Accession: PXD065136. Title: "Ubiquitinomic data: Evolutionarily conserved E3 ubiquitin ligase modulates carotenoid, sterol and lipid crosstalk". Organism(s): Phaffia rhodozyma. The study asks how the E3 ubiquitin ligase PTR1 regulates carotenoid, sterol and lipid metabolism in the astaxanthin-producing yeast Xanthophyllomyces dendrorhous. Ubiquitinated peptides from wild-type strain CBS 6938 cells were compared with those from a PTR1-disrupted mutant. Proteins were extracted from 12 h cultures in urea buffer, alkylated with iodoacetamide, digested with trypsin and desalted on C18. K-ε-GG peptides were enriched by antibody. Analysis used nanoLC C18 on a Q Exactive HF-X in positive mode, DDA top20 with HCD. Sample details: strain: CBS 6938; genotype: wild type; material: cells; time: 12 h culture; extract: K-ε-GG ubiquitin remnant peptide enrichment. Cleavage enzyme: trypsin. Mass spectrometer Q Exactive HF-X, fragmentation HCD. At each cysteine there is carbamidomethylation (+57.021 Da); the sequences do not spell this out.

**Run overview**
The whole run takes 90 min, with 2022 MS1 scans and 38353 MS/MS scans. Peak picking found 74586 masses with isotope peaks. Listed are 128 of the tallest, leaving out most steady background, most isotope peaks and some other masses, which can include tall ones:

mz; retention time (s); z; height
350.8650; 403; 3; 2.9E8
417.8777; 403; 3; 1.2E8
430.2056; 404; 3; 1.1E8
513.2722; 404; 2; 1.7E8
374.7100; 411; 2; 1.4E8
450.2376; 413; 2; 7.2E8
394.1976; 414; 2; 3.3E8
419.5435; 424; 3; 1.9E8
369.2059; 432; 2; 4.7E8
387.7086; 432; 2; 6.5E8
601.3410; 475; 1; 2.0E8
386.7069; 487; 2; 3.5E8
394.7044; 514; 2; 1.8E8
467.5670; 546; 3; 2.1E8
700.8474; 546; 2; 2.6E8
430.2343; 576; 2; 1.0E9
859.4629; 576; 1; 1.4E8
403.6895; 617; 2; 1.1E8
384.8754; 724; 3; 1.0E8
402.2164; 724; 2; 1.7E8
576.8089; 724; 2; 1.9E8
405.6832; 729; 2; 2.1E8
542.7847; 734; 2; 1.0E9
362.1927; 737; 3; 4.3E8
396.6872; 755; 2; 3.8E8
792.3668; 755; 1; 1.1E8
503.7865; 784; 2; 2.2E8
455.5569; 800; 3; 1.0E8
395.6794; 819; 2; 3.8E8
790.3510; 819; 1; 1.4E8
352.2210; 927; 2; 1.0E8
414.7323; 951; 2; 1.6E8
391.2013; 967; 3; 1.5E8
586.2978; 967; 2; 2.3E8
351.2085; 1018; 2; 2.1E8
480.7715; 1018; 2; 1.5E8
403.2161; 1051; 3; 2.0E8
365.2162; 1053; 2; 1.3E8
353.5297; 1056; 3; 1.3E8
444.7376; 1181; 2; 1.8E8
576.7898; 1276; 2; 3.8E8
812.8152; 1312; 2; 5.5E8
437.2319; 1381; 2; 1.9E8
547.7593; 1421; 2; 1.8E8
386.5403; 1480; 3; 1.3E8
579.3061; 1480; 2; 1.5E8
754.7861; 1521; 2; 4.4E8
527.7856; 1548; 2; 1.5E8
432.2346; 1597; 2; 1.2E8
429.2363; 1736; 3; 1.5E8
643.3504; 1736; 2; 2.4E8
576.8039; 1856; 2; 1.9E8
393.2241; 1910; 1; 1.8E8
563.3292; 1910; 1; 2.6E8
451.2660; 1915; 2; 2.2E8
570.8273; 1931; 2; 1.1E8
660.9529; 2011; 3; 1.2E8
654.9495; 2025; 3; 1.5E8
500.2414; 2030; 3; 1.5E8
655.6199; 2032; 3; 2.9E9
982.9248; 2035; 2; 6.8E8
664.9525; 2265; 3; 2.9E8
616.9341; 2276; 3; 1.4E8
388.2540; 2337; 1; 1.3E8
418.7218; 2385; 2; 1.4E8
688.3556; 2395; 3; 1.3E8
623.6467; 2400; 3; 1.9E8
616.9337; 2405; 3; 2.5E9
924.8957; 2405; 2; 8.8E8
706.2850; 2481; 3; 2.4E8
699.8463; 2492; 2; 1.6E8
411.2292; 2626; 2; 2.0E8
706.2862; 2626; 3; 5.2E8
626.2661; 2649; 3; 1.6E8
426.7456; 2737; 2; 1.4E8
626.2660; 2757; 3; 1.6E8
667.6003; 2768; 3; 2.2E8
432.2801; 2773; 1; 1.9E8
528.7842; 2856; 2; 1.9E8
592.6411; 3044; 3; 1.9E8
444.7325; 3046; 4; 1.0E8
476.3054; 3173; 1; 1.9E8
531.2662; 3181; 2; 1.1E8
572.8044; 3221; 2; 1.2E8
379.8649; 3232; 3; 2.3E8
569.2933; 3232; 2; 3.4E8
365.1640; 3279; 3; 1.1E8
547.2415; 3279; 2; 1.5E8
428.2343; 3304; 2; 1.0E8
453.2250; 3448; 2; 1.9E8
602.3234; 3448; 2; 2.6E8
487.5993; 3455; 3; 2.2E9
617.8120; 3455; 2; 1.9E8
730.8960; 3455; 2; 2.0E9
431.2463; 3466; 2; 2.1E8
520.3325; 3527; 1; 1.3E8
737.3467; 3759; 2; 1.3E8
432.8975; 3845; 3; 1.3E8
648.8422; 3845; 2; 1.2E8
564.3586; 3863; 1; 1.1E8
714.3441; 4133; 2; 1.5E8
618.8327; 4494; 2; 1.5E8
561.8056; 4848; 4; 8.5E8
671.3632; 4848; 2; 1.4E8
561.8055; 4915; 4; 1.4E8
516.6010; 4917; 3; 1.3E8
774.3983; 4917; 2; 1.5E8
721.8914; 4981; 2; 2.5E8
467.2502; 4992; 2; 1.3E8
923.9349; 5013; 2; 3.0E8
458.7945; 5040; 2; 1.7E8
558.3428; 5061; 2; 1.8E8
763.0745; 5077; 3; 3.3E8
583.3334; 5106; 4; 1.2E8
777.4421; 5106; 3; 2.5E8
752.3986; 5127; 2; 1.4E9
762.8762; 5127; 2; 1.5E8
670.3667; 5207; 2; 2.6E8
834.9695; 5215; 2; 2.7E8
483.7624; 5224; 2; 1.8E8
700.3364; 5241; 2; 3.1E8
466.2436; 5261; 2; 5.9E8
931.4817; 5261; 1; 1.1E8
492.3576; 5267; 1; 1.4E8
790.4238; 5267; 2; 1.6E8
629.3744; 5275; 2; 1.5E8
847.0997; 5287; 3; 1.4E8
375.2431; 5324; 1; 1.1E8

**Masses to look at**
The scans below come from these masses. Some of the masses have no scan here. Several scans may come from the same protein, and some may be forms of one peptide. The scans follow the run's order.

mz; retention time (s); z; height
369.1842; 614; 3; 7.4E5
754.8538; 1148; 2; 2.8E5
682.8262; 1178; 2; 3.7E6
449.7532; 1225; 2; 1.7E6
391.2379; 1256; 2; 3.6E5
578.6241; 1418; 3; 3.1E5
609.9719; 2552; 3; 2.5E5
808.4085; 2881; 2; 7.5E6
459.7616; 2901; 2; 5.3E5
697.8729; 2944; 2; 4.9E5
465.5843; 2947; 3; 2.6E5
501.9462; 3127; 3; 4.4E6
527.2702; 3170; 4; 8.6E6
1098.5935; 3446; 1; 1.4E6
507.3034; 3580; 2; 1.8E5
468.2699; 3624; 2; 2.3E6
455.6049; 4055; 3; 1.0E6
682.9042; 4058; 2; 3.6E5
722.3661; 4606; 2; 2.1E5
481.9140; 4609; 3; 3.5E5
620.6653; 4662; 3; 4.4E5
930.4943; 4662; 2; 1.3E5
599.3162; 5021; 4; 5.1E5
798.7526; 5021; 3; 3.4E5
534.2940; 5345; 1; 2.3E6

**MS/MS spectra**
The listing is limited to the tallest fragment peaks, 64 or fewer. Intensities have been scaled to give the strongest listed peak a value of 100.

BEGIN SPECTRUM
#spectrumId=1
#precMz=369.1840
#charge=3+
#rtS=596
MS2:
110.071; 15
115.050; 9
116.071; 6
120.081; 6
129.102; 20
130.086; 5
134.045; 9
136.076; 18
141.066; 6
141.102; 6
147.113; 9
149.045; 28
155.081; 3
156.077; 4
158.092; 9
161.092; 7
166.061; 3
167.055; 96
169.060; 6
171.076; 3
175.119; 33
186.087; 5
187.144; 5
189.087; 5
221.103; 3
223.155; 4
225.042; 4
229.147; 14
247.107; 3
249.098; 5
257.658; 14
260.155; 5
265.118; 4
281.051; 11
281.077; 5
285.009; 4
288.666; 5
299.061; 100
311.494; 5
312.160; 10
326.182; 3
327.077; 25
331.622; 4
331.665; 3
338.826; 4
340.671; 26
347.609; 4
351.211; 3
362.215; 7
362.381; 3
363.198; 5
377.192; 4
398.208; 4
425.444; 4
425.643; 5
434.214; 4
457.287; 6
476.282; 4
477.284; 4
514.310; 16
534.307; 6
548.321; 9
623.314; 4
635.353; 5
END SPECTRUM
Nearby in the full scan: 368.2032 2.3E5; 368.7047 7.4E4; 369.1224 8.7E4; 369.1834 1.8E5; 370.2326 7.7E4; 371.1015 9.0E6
Matched peaks: 175.119 y(1) | 514.310 y(3) | 257.658 y(3)(2+) | 186.087 b(2) | 169.060 b(2)-NH3 | 158.092 a(2) | 136.076 immonium Y
Likeliest peptide: NAEYNPK[GG]R [80%]
Source protein: Tbp-domain-containing protein (A0A0F7SIL3, Phaffia rhodozyma), if the peptide is right

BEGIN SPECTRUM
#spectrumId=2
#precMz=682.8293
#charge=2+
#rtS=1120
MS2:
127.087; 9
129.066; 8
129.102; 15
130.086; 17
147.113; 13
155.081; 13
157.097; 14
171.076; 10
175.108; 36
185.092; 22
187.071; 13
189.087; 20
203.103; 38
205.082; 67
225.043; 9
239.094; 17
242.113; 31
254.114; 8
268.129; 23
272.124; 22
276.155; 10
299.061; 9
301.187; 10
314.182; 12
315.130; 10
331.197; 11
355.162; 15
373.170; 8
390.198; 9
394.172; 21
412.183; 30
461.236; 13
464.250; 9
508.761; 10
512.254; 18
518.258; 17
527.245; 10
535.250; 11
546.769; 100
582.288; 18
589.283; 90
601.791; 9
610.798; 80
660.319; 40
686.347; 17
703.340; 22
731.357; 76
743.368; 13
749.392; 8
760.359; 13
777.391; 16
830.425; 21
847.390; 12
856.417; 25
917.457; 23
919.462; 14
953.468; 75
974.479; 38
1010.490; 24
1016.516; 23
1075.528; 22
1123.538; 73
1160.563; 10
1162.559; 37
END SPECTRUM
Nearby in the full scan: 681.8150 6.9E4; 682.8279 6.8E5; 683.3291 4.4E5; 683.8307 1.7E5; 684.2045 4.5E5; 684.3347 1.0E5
Matched peaks: 147.113 y(1) | 276.155 y(2) | 589.283 y(5) | 660.319 y(6) | 731.357 y(7) | 830.425 y(8) | 917.457 y(9) | 974.479 y(10) | 1075.528 y(11) | 1162.559 y(12) | 203.103 b(2) | 129.102 y(1)-H2O | 130.086 y(1)-NH3 | 185.092 b(2)-H2O | 272.124 b(3)-H2O | 373.170 b(4)-H2O | 175.108 a(2)
Likeliest peptide: TTSTGSVAAPSEEK [99%]
Source protein: Putative nucleic acid-binding protein Hcc-1/proliferation associated cytokine-inducible protein, contains SAP domain (A0A0F7SIV8, Phaffia rhodozyma)

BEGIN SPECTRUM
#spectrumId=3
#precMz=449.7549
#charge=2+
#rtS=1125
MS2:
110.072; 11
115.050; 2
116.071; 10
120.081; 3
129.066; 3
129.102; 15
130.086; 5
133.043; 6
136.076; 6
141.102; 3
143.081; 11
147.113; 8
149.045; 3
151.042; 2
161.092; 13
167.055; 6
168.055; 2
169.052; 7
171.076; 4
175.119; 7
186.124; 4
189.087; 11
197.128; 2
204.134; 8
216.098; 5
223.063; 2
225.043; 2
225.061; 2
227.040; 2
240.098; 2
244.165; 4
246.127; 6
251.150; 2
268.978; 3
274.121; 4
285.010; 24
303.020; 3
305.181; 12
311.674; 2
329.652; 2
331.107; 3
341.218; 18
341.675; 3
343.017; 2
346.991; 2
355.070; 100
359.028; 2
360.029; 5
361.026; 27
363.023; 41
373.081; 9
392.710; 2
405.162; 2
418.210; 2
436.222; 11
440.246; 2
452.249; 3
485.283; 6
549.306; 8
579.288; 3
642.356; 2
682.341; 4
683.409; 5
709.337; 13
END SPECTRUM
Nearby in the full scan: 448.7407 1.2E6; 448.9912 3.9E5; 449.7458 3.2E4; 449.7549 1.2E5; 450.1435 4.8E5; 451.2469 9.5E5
Matched peaks: 147.113 y(1) | 244.165 y(2) | 341.218 y(3) | 683.409 y(6) | 216.098 b(2) | 129.102 y(1)-H2O | 130.086 y(1)-NH3 | 452.249 y(4)-NH3
Likeliest peptide: TNTIQPPK [90%]
Source protein: Putative nucleic acid-binding protein Hcc-1/proliferation associated cytokine-inducible protein, contains SAP domain (A0A0F7SIV8, Phaffia rhodozyma)

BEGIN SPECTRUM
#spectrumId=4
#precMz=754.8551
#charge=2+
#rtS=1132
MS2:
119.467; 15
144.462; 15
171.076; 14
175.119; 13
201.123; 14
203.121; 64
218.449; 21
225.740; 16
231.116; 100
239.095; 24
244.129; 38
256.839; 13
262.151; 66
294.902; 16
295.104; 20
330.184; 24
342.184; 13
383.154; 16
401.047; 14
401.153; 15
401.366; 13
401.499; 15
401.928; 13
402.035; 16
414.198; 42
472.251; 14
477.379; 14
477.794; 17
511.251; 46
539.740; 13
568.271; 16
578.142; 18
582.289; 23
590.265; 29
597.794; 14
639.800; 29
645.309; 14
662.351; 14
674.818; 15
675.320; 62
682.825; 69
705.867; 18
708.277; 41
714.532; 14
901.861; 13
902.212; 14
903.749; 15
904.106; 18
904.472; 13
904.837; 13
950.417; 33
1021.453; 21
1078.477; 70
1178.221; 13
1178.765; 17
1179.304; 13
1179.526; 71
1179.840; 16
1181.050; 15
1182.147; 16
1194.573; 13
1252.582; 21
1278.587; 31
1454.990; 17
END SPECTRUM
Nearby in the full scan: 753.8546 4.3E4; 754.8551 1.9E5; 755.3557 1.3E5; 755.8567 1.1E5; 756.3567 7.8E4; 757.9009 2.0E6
Matched peaks: 175.119 y(1) | 262.151 y(2) | 708.277 y(6) | 950.417 y(7) | 1021.453 y(8) | 1078.477 y(9) | 539.740 y(9)(2+) | 1179.526 y(10) | 590.265 y(10)(2+) | 1278.587 y(11) | 639.800 y(11)(2+) | 231.116 b(2) | 330.184 b(3) | 203.121 a(2) | 472.251 TGAK[GG] internal
Likeliest peptide: MVVTGAK[GG]SEDDSR [99%]
Source protein: Tbp-domain-containing protein (A0A0F7SIL3, Phaffia rhodozyma)

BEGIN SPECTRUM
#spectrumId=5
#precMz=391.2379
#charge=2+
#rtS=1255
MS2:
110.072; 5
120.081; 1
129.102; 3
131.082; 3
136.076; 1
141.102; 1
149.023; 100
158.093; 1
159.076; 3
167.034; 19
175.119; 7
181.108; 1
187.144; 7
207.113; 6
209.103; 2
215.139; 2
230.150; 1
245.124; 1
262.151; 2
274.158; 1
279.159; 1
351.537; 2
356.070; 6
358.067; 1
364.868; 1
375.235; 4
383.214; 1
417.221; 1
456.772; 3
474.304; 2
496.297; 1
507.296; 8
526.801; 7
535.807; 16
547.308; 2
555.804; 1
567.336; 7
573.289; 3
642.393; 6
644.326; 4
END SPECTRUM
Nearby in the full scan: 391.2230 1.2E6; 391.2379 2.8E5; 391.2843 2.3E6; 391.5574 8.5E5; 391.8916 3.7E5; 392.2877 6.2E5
Matched peaks: 175.119 y(1) | 383.214 y(3) | 496.297 y(4) | 567.336 y(5) | 215.139 b(2) | 158.093 y(1)-NH3 | 187.144 a(2) | 110.072 immonium H
Likeliest peptide: TIALHAR [90%]
Source protein: Tbp-domain-containing protein (A0A0F7SIL3, Phaffia rhodozyma)

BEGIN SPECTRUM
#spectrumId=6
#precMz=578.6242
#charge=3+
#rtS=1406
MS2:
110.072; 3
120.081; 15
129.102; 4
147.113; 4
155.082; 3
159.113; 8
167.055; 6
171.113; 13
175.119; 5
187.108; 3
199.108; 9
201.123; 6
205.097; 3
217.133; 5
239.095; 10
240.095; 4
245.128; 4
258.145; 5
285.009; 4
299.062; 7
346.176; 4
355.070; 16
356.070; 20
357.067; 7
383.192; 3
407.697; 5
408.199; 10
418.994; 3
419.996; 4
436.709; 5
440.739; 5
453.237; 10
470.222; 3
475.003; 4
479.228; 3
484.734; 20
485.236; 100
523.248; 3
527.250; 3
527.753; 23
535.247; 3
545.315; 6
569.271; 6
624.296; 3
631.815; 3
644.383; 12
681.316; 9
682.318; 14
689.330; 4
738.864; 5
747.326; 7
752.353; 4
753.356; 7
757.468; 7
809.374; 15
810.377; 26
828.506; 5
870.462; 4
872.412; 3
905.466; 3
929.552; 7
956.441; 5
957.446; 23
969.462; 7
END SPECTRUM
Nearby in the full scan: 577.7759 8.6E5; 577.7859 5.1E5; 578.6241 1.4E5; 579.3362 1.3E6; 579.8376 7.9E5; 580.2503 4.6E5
Matched peaks: 175.119 y(1) | 535.247 y(5) | 747.326 y(7) | 631.815 y(11)(2+) | 689.330 y(12)(2+) | 738.864 y(13)(2+) | 258.145 b(3) | 110.072 immonium H
Likeliest peptide: SGLVDIHHKPDGSSER [90%]
Source protein: Uncharacterized protein (A0A0F7SQ01, Phaffia rhodozyma)
Likely co-fragmented peptide: TPFGAGTSSSSR, charge 2, m/z 577.77; its peaks: 199.108 b(2) | 346.176 b(3) | 523.248 y(5) | 624.296 y(6) | 681.316 y(7) | 752.353 y(8) | 809.374 y(9) | 956.441 y(10)

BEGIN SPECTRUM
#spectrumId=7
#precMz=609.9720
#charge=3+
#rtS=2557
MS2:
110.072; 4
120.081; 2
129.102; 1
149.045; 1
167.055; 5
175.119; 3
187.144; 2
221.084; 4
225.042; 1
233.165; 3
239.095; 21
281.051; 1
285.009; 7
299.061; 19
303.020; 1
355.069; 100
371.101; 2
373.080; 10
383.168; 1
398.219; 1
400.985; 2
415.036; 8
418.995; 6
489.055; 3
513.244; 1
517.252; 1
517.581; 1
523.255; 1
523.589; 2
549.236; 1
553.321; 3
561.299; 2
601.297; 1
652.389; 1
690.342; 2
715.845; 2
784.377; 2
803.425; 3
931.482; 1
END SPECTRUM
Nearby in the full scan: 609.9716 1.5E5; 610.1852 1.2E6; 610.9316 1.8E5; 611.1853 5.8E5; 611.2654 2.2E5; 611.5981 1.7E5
Matched peaks: 175.119 y(1) | 561.299 y(5) | 690.342 y(6) | 803.425 y(7) | 931.482 y(8) | 715.845 y(13)(2+) | 784.377 y(14)(2+) | 523.255 y(14)(3+) | 398.219 b(3) | 513.244 b(9)(2+) | 233.165 a(2) | 110.072 immonium H | 120.081 immonium F | 523.589 y(14)(3+) M+1
Likeliest peptide: FIHTSSSHQLEGTLDR [90%]
Source protein: Quinonprotein alcohol dehydrogenase-like superfamily (A0A0F7SQC1, Phaffia rhodozyma)

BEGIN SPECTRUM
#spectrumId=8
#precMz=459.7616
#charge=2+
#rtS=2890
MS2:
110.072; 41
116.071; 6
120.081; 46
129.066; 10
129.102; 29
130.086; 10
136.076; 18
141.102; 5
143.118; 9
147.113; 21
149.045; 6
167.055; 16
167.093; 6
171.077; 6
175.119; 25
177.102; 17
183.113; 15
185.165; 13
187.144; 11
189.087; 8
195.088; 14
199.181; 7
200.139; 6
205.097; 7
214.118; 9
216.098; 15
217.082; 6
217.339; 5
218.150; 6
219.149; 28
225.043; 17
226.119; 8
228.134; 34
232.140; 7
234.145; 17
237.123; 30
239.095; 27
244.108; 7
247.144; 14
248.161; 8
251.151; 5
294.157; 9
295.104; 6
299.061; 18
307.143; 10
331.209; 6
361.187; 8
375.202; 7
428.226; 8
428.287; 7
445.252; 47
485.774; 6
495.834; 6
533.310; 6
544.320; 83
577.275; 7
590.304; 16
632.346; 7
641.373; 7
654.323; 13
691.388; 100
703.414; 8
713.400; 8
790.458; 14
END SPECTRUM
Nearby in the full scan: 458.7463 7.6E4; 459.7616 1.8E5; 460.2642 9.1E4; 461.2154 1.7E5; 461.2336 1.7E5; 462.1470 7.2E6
Matched peaks: 175.119 y(1) | 232.140 y(2) | 331.209 y(3) | 445.252 y(4) | 544.320 y(5) | 691.388 y(6) | 790.458 y(7) | 129.066 b(2) | 228.134 b(3) | 375.202 b(4) | 428.226 y(4)-NH3 | 200.139 a(3) | 361.187 FVN internal | 120.081 immonium F
Likeliest peptide: GAVFVNVGR [99%]
Source protein: D-3-phosphoglycerate dehydrogenase, D-isomer-specific 2-hydroxy acid dehydrogenase superfamily (A0A0F7SSJ9, Phaffia rhodozyma)

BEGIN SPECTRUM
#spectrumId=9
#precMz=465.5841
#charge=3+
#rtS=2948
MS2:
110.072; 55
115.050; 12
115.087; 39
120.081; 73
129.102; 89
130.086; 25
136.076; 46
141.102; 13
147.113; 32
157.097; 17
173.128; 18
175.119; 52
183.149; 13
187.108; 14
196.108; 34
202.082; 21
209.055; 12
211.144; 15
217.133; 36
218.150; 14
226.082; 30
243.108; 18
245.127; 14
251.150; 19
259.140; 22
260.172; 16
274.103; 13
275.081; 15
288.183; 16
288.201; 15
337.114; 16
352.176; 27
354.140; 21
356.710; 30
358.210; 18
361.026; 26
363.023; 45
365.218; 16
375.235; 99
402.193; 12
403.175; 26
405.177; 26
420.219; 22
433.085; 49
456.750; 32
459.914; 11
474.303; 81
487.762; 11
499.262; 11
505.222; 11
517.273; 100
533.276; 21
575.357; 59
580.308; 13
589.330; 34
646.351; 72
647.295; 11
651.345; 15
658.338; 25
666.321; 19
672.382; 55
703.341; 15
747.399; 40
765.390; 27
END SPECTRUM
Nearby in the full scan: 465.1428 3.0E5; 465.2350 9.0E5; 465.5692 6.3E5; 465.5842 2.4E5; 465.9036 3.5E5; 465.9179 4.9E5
Matched peaks: 175.119 y(1) | 420.219 y(4) | 517.273 y(5) | 259.140 y(5)(2+) | 251.150 b(2) | 580.308 b(5) | 651.345 b(6) | 765.390 b(7) | 499.262 y(5)-H2O | 217.133 b(4)-H2O(2+) | 110.072 immonium H
Likeliest peptide: HLLSEANLPTSGR [99%]
Source protein: Putative nucleic acid-binding protein Hcc-1/proliferation associated cytokine-inducible protein, contains SAP domain (A0A0F7SIV8, Phaffia rhodozyma)

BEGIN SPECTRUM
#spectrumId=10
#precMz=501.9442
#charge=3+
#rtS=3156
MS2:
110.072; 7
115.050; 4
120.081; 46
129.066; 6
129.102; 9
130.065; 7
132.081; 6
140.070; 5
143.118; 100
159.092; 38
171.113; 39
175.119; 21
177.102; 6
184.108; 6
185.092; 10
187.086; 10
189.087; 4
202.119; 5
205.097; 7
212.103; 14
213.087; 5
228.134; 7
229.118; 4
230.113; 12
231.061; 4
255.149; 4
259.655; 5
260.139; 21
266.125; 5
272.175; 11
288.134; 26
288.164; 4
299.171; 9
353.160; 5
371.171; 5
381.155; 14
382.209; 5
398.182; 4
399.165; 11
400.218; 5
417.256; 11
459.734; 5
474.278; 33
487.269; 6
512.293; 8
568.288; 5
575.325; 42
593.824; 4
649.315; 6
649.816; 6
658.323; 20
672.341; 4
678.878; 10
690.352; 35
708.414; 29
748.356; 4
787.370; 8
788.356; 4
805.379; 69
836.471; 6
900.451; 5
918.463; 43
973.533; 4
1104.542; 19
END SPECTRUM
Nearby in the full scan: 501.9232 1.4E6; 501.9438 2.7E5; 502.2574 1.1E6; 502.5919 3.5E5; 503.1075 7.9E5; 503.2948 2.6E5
Matched peaks: 175.119 y(1) | 512.293 y(4) | 708.414 y(6) | 836.471 y(7) | 973.533 y(8) | 487.269 y(8)(2+) | 593.824 y(10)(2+) | 678.878 y(12)(2+) | 205.097 b(2) | 187.086 b(2)-H2O | 177.102 a(2) | 110.072 immonium H | 120.081 immonium F
Likeliest peptide: FGLNVHQPVSHLR [99%]
Source protein: Thiaminase-2/PQQC (A0A0F7SLL6, Phaffia rhodozyma)

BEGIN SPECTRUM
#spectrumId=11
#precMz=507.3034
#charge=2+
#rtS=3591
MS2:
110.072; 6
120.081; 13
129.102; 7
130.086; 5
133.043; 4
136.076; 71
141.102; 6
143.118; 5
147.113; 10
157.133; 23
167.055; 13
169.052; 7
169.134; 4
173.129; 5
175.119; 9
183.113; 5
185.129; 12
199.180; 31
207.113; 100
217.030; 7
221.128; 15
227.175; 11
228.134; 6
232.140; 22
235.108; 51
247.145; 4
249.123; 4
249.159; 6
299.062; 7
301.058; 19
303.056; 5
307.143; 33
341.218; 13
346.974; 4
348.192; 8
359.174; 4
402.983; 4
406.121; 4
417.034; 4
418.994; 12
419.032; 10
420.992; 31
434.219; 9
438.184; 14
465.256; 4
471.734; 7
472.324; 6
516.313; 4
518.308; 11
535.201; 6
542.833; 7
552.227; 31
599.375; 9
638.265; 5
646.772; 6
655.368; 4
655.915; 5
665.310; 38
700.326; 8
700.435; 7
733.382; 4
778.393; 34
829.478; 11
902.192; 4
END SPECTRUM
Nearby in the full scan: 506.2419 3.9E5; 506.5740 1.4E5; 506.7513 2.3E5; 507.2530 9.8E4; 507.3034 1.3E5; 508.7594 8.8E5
Matched peaks: 147.113 y(1) | 516.313 y(4) | 700.435 y(6) | 829.478 y(7) | 185.129 b(2) | 129.102 y(1)-H2O | 130.086 y(1)-NH3 | 157.133 a(2)
Likeliest peptide: ALEALQQLK [55%]
Source protein: Tubulin-specific chaperone A (A0A0F7STP5, Phaffia rhodozyma), if the peptide is right
Likely co-fragmented peptide: AYLLNMCK, charge 2, m/z 506.75; its peaks: 235.108 b(2) | 307.143 y(2) | 348.192 b(3) | 438.184 y(3) | 552.227 y(4) | 665.310 y(5) | 778.393 y(6)

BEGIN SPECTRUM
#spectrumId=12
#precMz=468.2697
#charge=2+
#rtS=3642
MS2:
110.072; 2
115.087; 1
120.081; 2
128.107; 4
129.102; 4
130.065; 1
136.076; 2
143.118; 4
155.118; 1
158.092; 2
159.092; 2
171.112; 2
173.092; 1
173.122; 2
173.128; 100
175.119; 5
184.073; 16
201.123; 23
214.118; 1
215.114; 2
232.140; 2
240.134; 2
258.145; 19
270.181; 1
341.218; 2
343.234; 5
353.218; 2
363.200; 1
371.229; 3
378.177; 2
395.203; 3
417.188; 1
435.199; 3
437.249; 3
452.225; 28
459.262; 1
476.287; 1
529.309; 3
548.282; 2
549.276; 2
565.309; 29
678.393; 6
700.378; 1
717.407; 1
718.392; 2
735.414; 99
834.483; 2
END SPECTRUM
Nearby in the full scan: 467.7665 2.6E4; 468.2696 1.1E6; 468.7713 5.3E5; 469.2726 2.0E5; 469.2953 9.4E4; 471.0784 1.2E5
Matched peaks: 175.119 y(1) | 232.140 y(2) | 395.203 y(3) | 452.225 y(4) | 565.309 y(5) | 678.393 y(6) | 735.414 y(7) | 834.483 y(8) | 201.123 b(2) | 258.145 b(3) | 371.229 b(4) | 158.092 y(1)-NH3 | 215.114 y(2)-NH3 | 378.177 y(3)-NH3 | 435.199 y(4)-NH3 | 548.282 y(5)-NH3 | 718.392 y(7)-NH3 | 240.134 b(3)-H2O | 353.218 b(4)-H2O | 173.128 a(2) | 343.234 a(4) | 459.262 precursor-H2O(2+) | 143.118 GL-CO internal | 171.112 GL internal | 270.181 VGL internal | 341.218 GLLG internal | 136.076 immonium Y
Likeliest peptide: TVGLLGYGR [99%]
Source protein: D-3-phosphoglycerate dehydrogenase, D-isomer-specific 2-hydroxy acid dehydrogenase superfamily (A0A0F7SSJ9, Phaffia rhodozyma)

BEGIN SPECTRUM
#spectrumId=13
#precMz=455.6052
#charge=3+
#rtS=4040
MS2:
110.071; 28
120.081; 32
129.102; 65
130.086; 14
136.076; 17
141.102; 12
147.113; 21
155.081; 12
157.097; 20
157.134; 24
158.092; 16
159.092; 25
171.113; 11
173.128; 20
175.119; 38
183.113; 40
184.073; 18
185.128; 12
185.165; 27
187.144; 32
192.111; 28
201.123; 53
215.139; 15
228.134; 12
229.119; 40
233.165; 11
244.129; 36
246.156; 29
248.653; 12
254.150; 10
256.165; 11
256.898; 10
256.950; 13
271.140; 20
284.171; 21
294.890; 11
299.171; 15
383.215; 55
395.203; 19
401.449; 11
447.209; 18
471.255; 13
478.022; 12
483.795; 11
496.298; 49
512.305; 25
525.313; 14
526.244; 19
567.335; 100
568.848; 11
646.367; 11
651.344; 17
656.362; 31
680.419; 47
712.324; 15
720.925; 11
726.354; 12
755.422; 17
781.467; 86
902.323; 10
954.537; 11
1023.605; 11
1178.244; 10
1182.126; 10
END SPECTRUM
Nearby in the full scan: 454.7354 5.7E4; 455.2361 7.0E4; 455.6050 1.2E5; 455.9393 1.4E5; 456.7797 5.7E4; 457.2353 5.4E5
Compared with scan 5, this peptide measures about 583.33 Da heavier. Recurring here: that scan's y(1), y(3), y(4) and y(5).
Matched peaks: 175.119 y(1) | 246.156 y(2) | 383.215 y(3) | 192.111 y(3)(2+) | 496.298 y(4) | 248.653 y(4)(2+) | 567.335 y(5) | 284.171 y(5)(2+) | 680.419 y(6) | 781.467 y(7) | 1023.605 y(8) | 512.305 y(8)(2+) | 568.848 y(9)(2+) | 229.119 b(2) | 158.092 y(1)-NH3 | 201.123 a(2) | 157.134 IA-CO internal | 185.128 IA internal | 187.144 TI-CO internal | 215.139 TI internal | 471.255 DLK[GG] internal | 110.071 immonium H
Likeliest peptide: LDLK[GG]TIALHAR [99%]
Source protein: Tbp-domain-containing protein (A0A0F7SIL3, Phaffia rhodozyma)

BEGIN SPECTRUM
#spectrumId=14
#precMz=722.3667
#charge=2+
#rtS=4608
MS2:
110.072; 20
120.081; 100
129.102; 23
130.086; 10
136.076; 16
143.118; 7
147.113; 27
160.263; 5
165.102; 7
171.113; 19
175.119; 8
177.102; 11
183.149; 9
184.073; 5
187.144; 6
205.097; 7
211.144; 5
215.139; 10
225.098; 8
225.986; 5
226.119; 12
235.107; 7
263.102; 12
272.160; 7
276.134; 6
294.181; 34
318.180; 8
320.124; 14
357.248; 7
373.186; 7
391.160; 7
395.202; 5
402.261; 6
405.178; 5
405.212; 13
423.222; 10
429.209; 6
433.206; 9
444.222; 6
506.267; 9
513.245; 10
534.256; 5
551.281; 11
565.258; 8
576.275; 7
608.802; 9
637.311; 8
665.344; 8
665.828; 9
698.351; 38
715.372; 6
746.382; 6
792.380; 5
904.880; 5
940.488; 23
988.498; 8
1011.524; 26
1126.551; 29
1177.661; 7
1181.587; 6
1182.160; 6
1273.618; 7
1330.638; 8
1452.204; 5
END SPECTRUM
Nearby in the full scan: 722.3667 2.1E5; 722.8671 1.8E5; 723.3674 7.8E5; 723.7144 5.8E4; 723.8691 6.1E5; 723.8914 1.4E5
Matched peaks: 147.113 y(1) | 294.181 y(2) | 423.222 y(3) | 551.281 y(4) | 698.351 y(5) | 940.488 y(6) | 1011.524 y(7) | 506.267 y(7)(2+) | 1126.551 y(8) | 1273.618 y(9) | 637.311 y(9)(2+) | 1330.638 y(10) | 665.828 y(10)(2+) | 171.113 b(2) | 318.180 b(3) | 433.206 b(4) | 746.382 b(6) | 129.102 y(1)-H2O | 130.086 y(1)-NH3 | 405.212 y(3)-H2O | 534.256 y(4)-NH3 | 143.118 a(2) | 177.102 GF-CO internal | 205.097 GF internal | 235.107 FD-CO internal | 263.102 FD internal | 276.134 FQ internal | 320.124 GFD internal | 391.160 GFDA internal | 405.178 FQE internal | 429.209 DAK[GG] internal | 576.275 FDAK[GG] internal | 120.081 immonium F
Likeliest peptide: LGFDAK[GG]FQEFK [99%]
Source protein: Tbp-domain-containing protein (A0A0F7SIL3, Phaffia rhodozyma)

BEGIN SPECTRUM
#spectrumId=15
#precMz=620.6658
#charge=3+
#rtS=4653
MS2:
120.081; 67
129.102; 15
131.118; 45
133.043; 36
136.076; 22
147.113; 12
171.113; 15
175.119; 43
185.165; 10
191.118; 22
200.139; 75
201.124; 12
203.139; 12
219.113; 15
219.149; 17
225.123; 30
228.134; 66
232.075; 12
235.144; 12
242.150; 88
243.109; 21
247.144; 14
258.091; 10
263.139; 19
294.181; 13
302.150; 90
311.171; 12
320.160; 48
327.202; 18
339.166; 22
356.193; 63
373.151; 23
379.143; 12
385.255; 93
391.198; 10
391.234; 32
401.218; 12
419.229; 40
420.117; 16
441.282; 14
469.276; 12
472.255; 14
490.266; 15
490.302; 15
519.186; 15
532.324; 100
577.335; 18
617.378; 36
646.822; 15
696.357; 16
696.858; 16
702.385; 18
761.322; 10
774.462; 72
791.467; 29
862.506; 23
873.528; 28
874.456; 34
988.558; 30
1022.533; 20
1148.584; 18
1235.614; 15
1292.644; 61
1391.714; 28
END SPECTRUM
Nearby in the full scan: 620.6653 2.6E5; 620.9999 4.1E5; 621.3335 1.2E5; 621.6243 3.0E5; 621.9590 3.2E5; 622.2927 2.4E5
Matched peaks: 175.119 y(1) | 385.255 y(3) | 532.324 y(4) | 774.462 y(5) | 873.528 y(6) | 988.558 y(7) | 1148.584 y(8) | 1235.614 y(9) | 1292.644 y(10) | 646.822 y(10)(2+) | 1391.714 y(11) | 696.357 y(11)(2+) | 242.150 b(2) | 356.193 b(3) | 469.276 b(4) | 225.123 b(2)-NH3 | 339.166 b(3)-NH3 | 441.282 a(4) | 200.139 NI-CO internal | 228.134 NI internal | 243.109 QN internal | 327.202 NIV internal | 420.117 GSCD internal | 120.081 immonium F | 133.043 immonium C(cam) | 696.858 y(11)(2+) M+1
Likeliest peptide: IQNIVGSCDVK[GG]FPIR [99%]
Source protein: Tbp-domain-containing protein (A0A0F7SIL3, Phaffia rhodozyma)

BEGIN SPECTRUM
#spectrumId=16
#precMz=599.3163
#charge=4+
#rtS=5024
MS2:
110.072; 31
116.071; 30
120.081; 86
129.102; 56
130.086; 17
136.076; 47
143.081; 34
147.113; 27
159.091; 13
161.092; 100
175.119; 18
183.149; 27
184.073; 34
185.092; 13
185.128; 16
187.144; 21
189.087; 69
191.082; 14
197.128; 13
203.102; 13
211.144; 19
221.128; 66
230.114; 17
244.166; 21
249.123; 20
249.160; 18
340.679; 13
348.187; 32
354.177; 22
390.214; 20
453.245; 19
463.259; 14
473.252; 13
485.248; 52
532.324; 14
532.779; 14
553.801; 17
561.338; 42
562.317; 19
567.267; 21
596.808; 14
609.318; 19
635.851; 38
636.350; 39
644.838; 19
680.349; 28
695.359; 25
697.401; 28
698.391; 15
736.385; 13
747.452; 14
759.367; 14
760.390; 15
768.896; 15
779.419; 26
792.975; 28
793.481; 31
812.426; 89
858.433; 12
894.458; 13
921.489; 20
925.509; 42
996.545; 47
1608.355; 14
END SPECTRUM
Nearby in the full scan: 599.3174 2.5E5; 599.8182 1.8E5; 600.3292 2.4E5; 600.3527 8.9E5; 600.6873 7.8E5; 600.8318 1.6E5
Matched peaks: 147.113 y(1) | 348.187 y(4) | 485.248 y(5) | 697.401 y(7) | 812.426 y(8) | 925.509 y(9) | 463.259 y(9)(2+) | 996.545 y(10) | 189.087 b(2) | 129.102 y(1)-H2O | 130.086 y(1)-NH3 | 553.801 y(11)-H2O(2+) | 161.092 a(2) | 567.267 PFNHA internal | 680.349 PFNHAL internal | 110.072 immonium H | 120.081 immonium F
Likeliest peptide: TSPFNHALVTTTQAIDVIHGGSK [90%]
Source protein: Carboxypeptidase s (A0A0F7SHB6, Phaffia rhodozyma)

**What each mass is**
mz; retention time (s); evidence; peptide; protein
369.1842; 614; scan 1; NAEYNPK[GG]R (uncertain); Tbp-domain-containing protein (A0A0F7SIL3), if the peptide is right
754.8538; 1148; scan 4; MVVTGAK[GG]SEDDSR; Tbp-domain-containing protein (A0A0F7SIL3)
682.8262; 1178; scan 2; TTSTGSVAAPSEEK; Putative nucleic acid-binding protein Hcc-1/proliferation associated cytokine-inducible protein, contains SAP domain (A0A0F7SIV8)
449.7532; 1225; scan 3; TNTIQPPK; Putative nucleic acid-binding protein Hcc-1/proliferation associated cytokine-inducible protein, contains SAP domain (A0A0F7SIV8)
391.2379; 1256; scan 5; TIALHAR; Tbp-domain-containing protein (A0A0F7SIL3)
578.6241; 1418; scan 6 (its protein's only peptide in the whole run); SGLVDIHHKPDGSSER; Uncharacterized protein (A0A0F7SQ01) (rests on one peptide)
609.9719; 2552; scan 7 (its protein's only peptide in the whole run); FIHTSSSHQLEGTLDR; Quinonprotein alcohol dehydrogenase-like superfamily (A0A0F7SQC1) (rests on one peptide)
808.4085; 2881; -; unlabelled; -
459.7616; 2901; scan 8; GAVFVNVGR; D-3-phosphoglycerate dehydrogenase, D-isomer-specific 2-hydroxy acid dehydrogenase superfamily (A0A0F7SSJ9)
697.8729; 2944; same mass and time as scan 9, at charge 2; HLLSEANLPTSGR; Putative nucleic acid-binding protein Hcc-1/proliferation associated cytokine-inducible protein, contains SAP domain (A0A0F7SIV8)
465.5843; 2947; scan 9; HLLSEANLPTSGR; Putative nucleic acid-binding protein Hcc-1/proliferation associated cytokine-inducible protein, contains SAP domain (A0A0F7SIV8)
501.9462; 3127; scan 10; FGLNVHQPVSHLR; Thiaminase-2/PQQC (A0A0F7SLL6)
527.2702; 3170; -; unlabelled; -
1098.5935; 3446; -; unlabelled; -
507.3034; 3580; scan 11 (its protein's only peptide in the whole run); ALEALQQLK (uncertain); Tubulin-specific chaperone A (A0A0F7STP5), if the peptide is right (rests on one peptide)
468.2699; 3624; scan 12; TVGLLGYGR; D-3-phosphoglycerate dehydrogenase, D-isomer-specific 2-hydroxy acid dehydrogenase superfamily (A0A0F7SSJ9)
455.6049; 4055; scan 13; LDLK[GG]TIALHAR; Tbp-domain-containing protein (A0A0F7SIL3)
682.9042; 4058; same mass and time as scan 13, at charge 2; LDLK[GG]TIALHAR; Tbp-domain-containing protein (A0A0F7SIL3)
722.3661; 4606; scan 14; LGFDAK[GG]FQEFK; Tbp-domain-containing protein (A0A0F7SIL3)
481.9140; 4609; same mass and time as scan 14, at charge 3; LGFDAK[GG]FQEFK; Tbp-domain-containing protein (A0A0F7SIL3)
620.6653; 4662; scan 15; IQNIVGSCDVK[GG]FPIR; Tbp-domain-containing protein (A0A0F7SIL3)
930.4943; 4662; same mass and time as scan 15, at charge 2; IQNIVGSCDVK[GG]FPIR; Tbp-domain-containing protein (A0A0F7SIL3)
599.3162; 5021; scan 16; TSPFNHALVTTTQAIDVIHGGSK; Carboxypeptidase s (A0A0F7SHB6)
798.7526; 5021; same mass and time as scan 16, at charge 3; TSPFNHALVTTTQAIDVIHGGSK; Carboxypeptidase s (A0A0F7SHB6)
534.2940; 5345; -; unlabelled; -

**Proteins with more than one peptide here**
- Scans 2, 3 and 9: 3 peptides of Putative nucleic acid-binding protein Hcc-1/proliferation associated cytokine-inducible protein, contains SAP domain (A0A0F7SIV8, Phaffia rhodozyma). These scans cover residues 19-31, 96-109 and 146-153 of its 206 residues.
- Scans 4, 5, 13, 14 and 15: 5 peptides of Tbp-domain-containing protein (A0A0F7SIL3, Phaffia rhodozyma). These scans cover residues 107-117, 148-160 and 173-198 of its 267 residues. Scan 1 may belong here too.
- Scans 8 and 12: 2 peptides of D-3-phosphoglycerate dehydrogenase, D-isomer-specific 2-hydroxy acid dehydrogenase superfamily (A0A0F7SSJ9, Phaffia rhodozyma). These scans cover residues 166-174 and 265-273 of its 361 residues.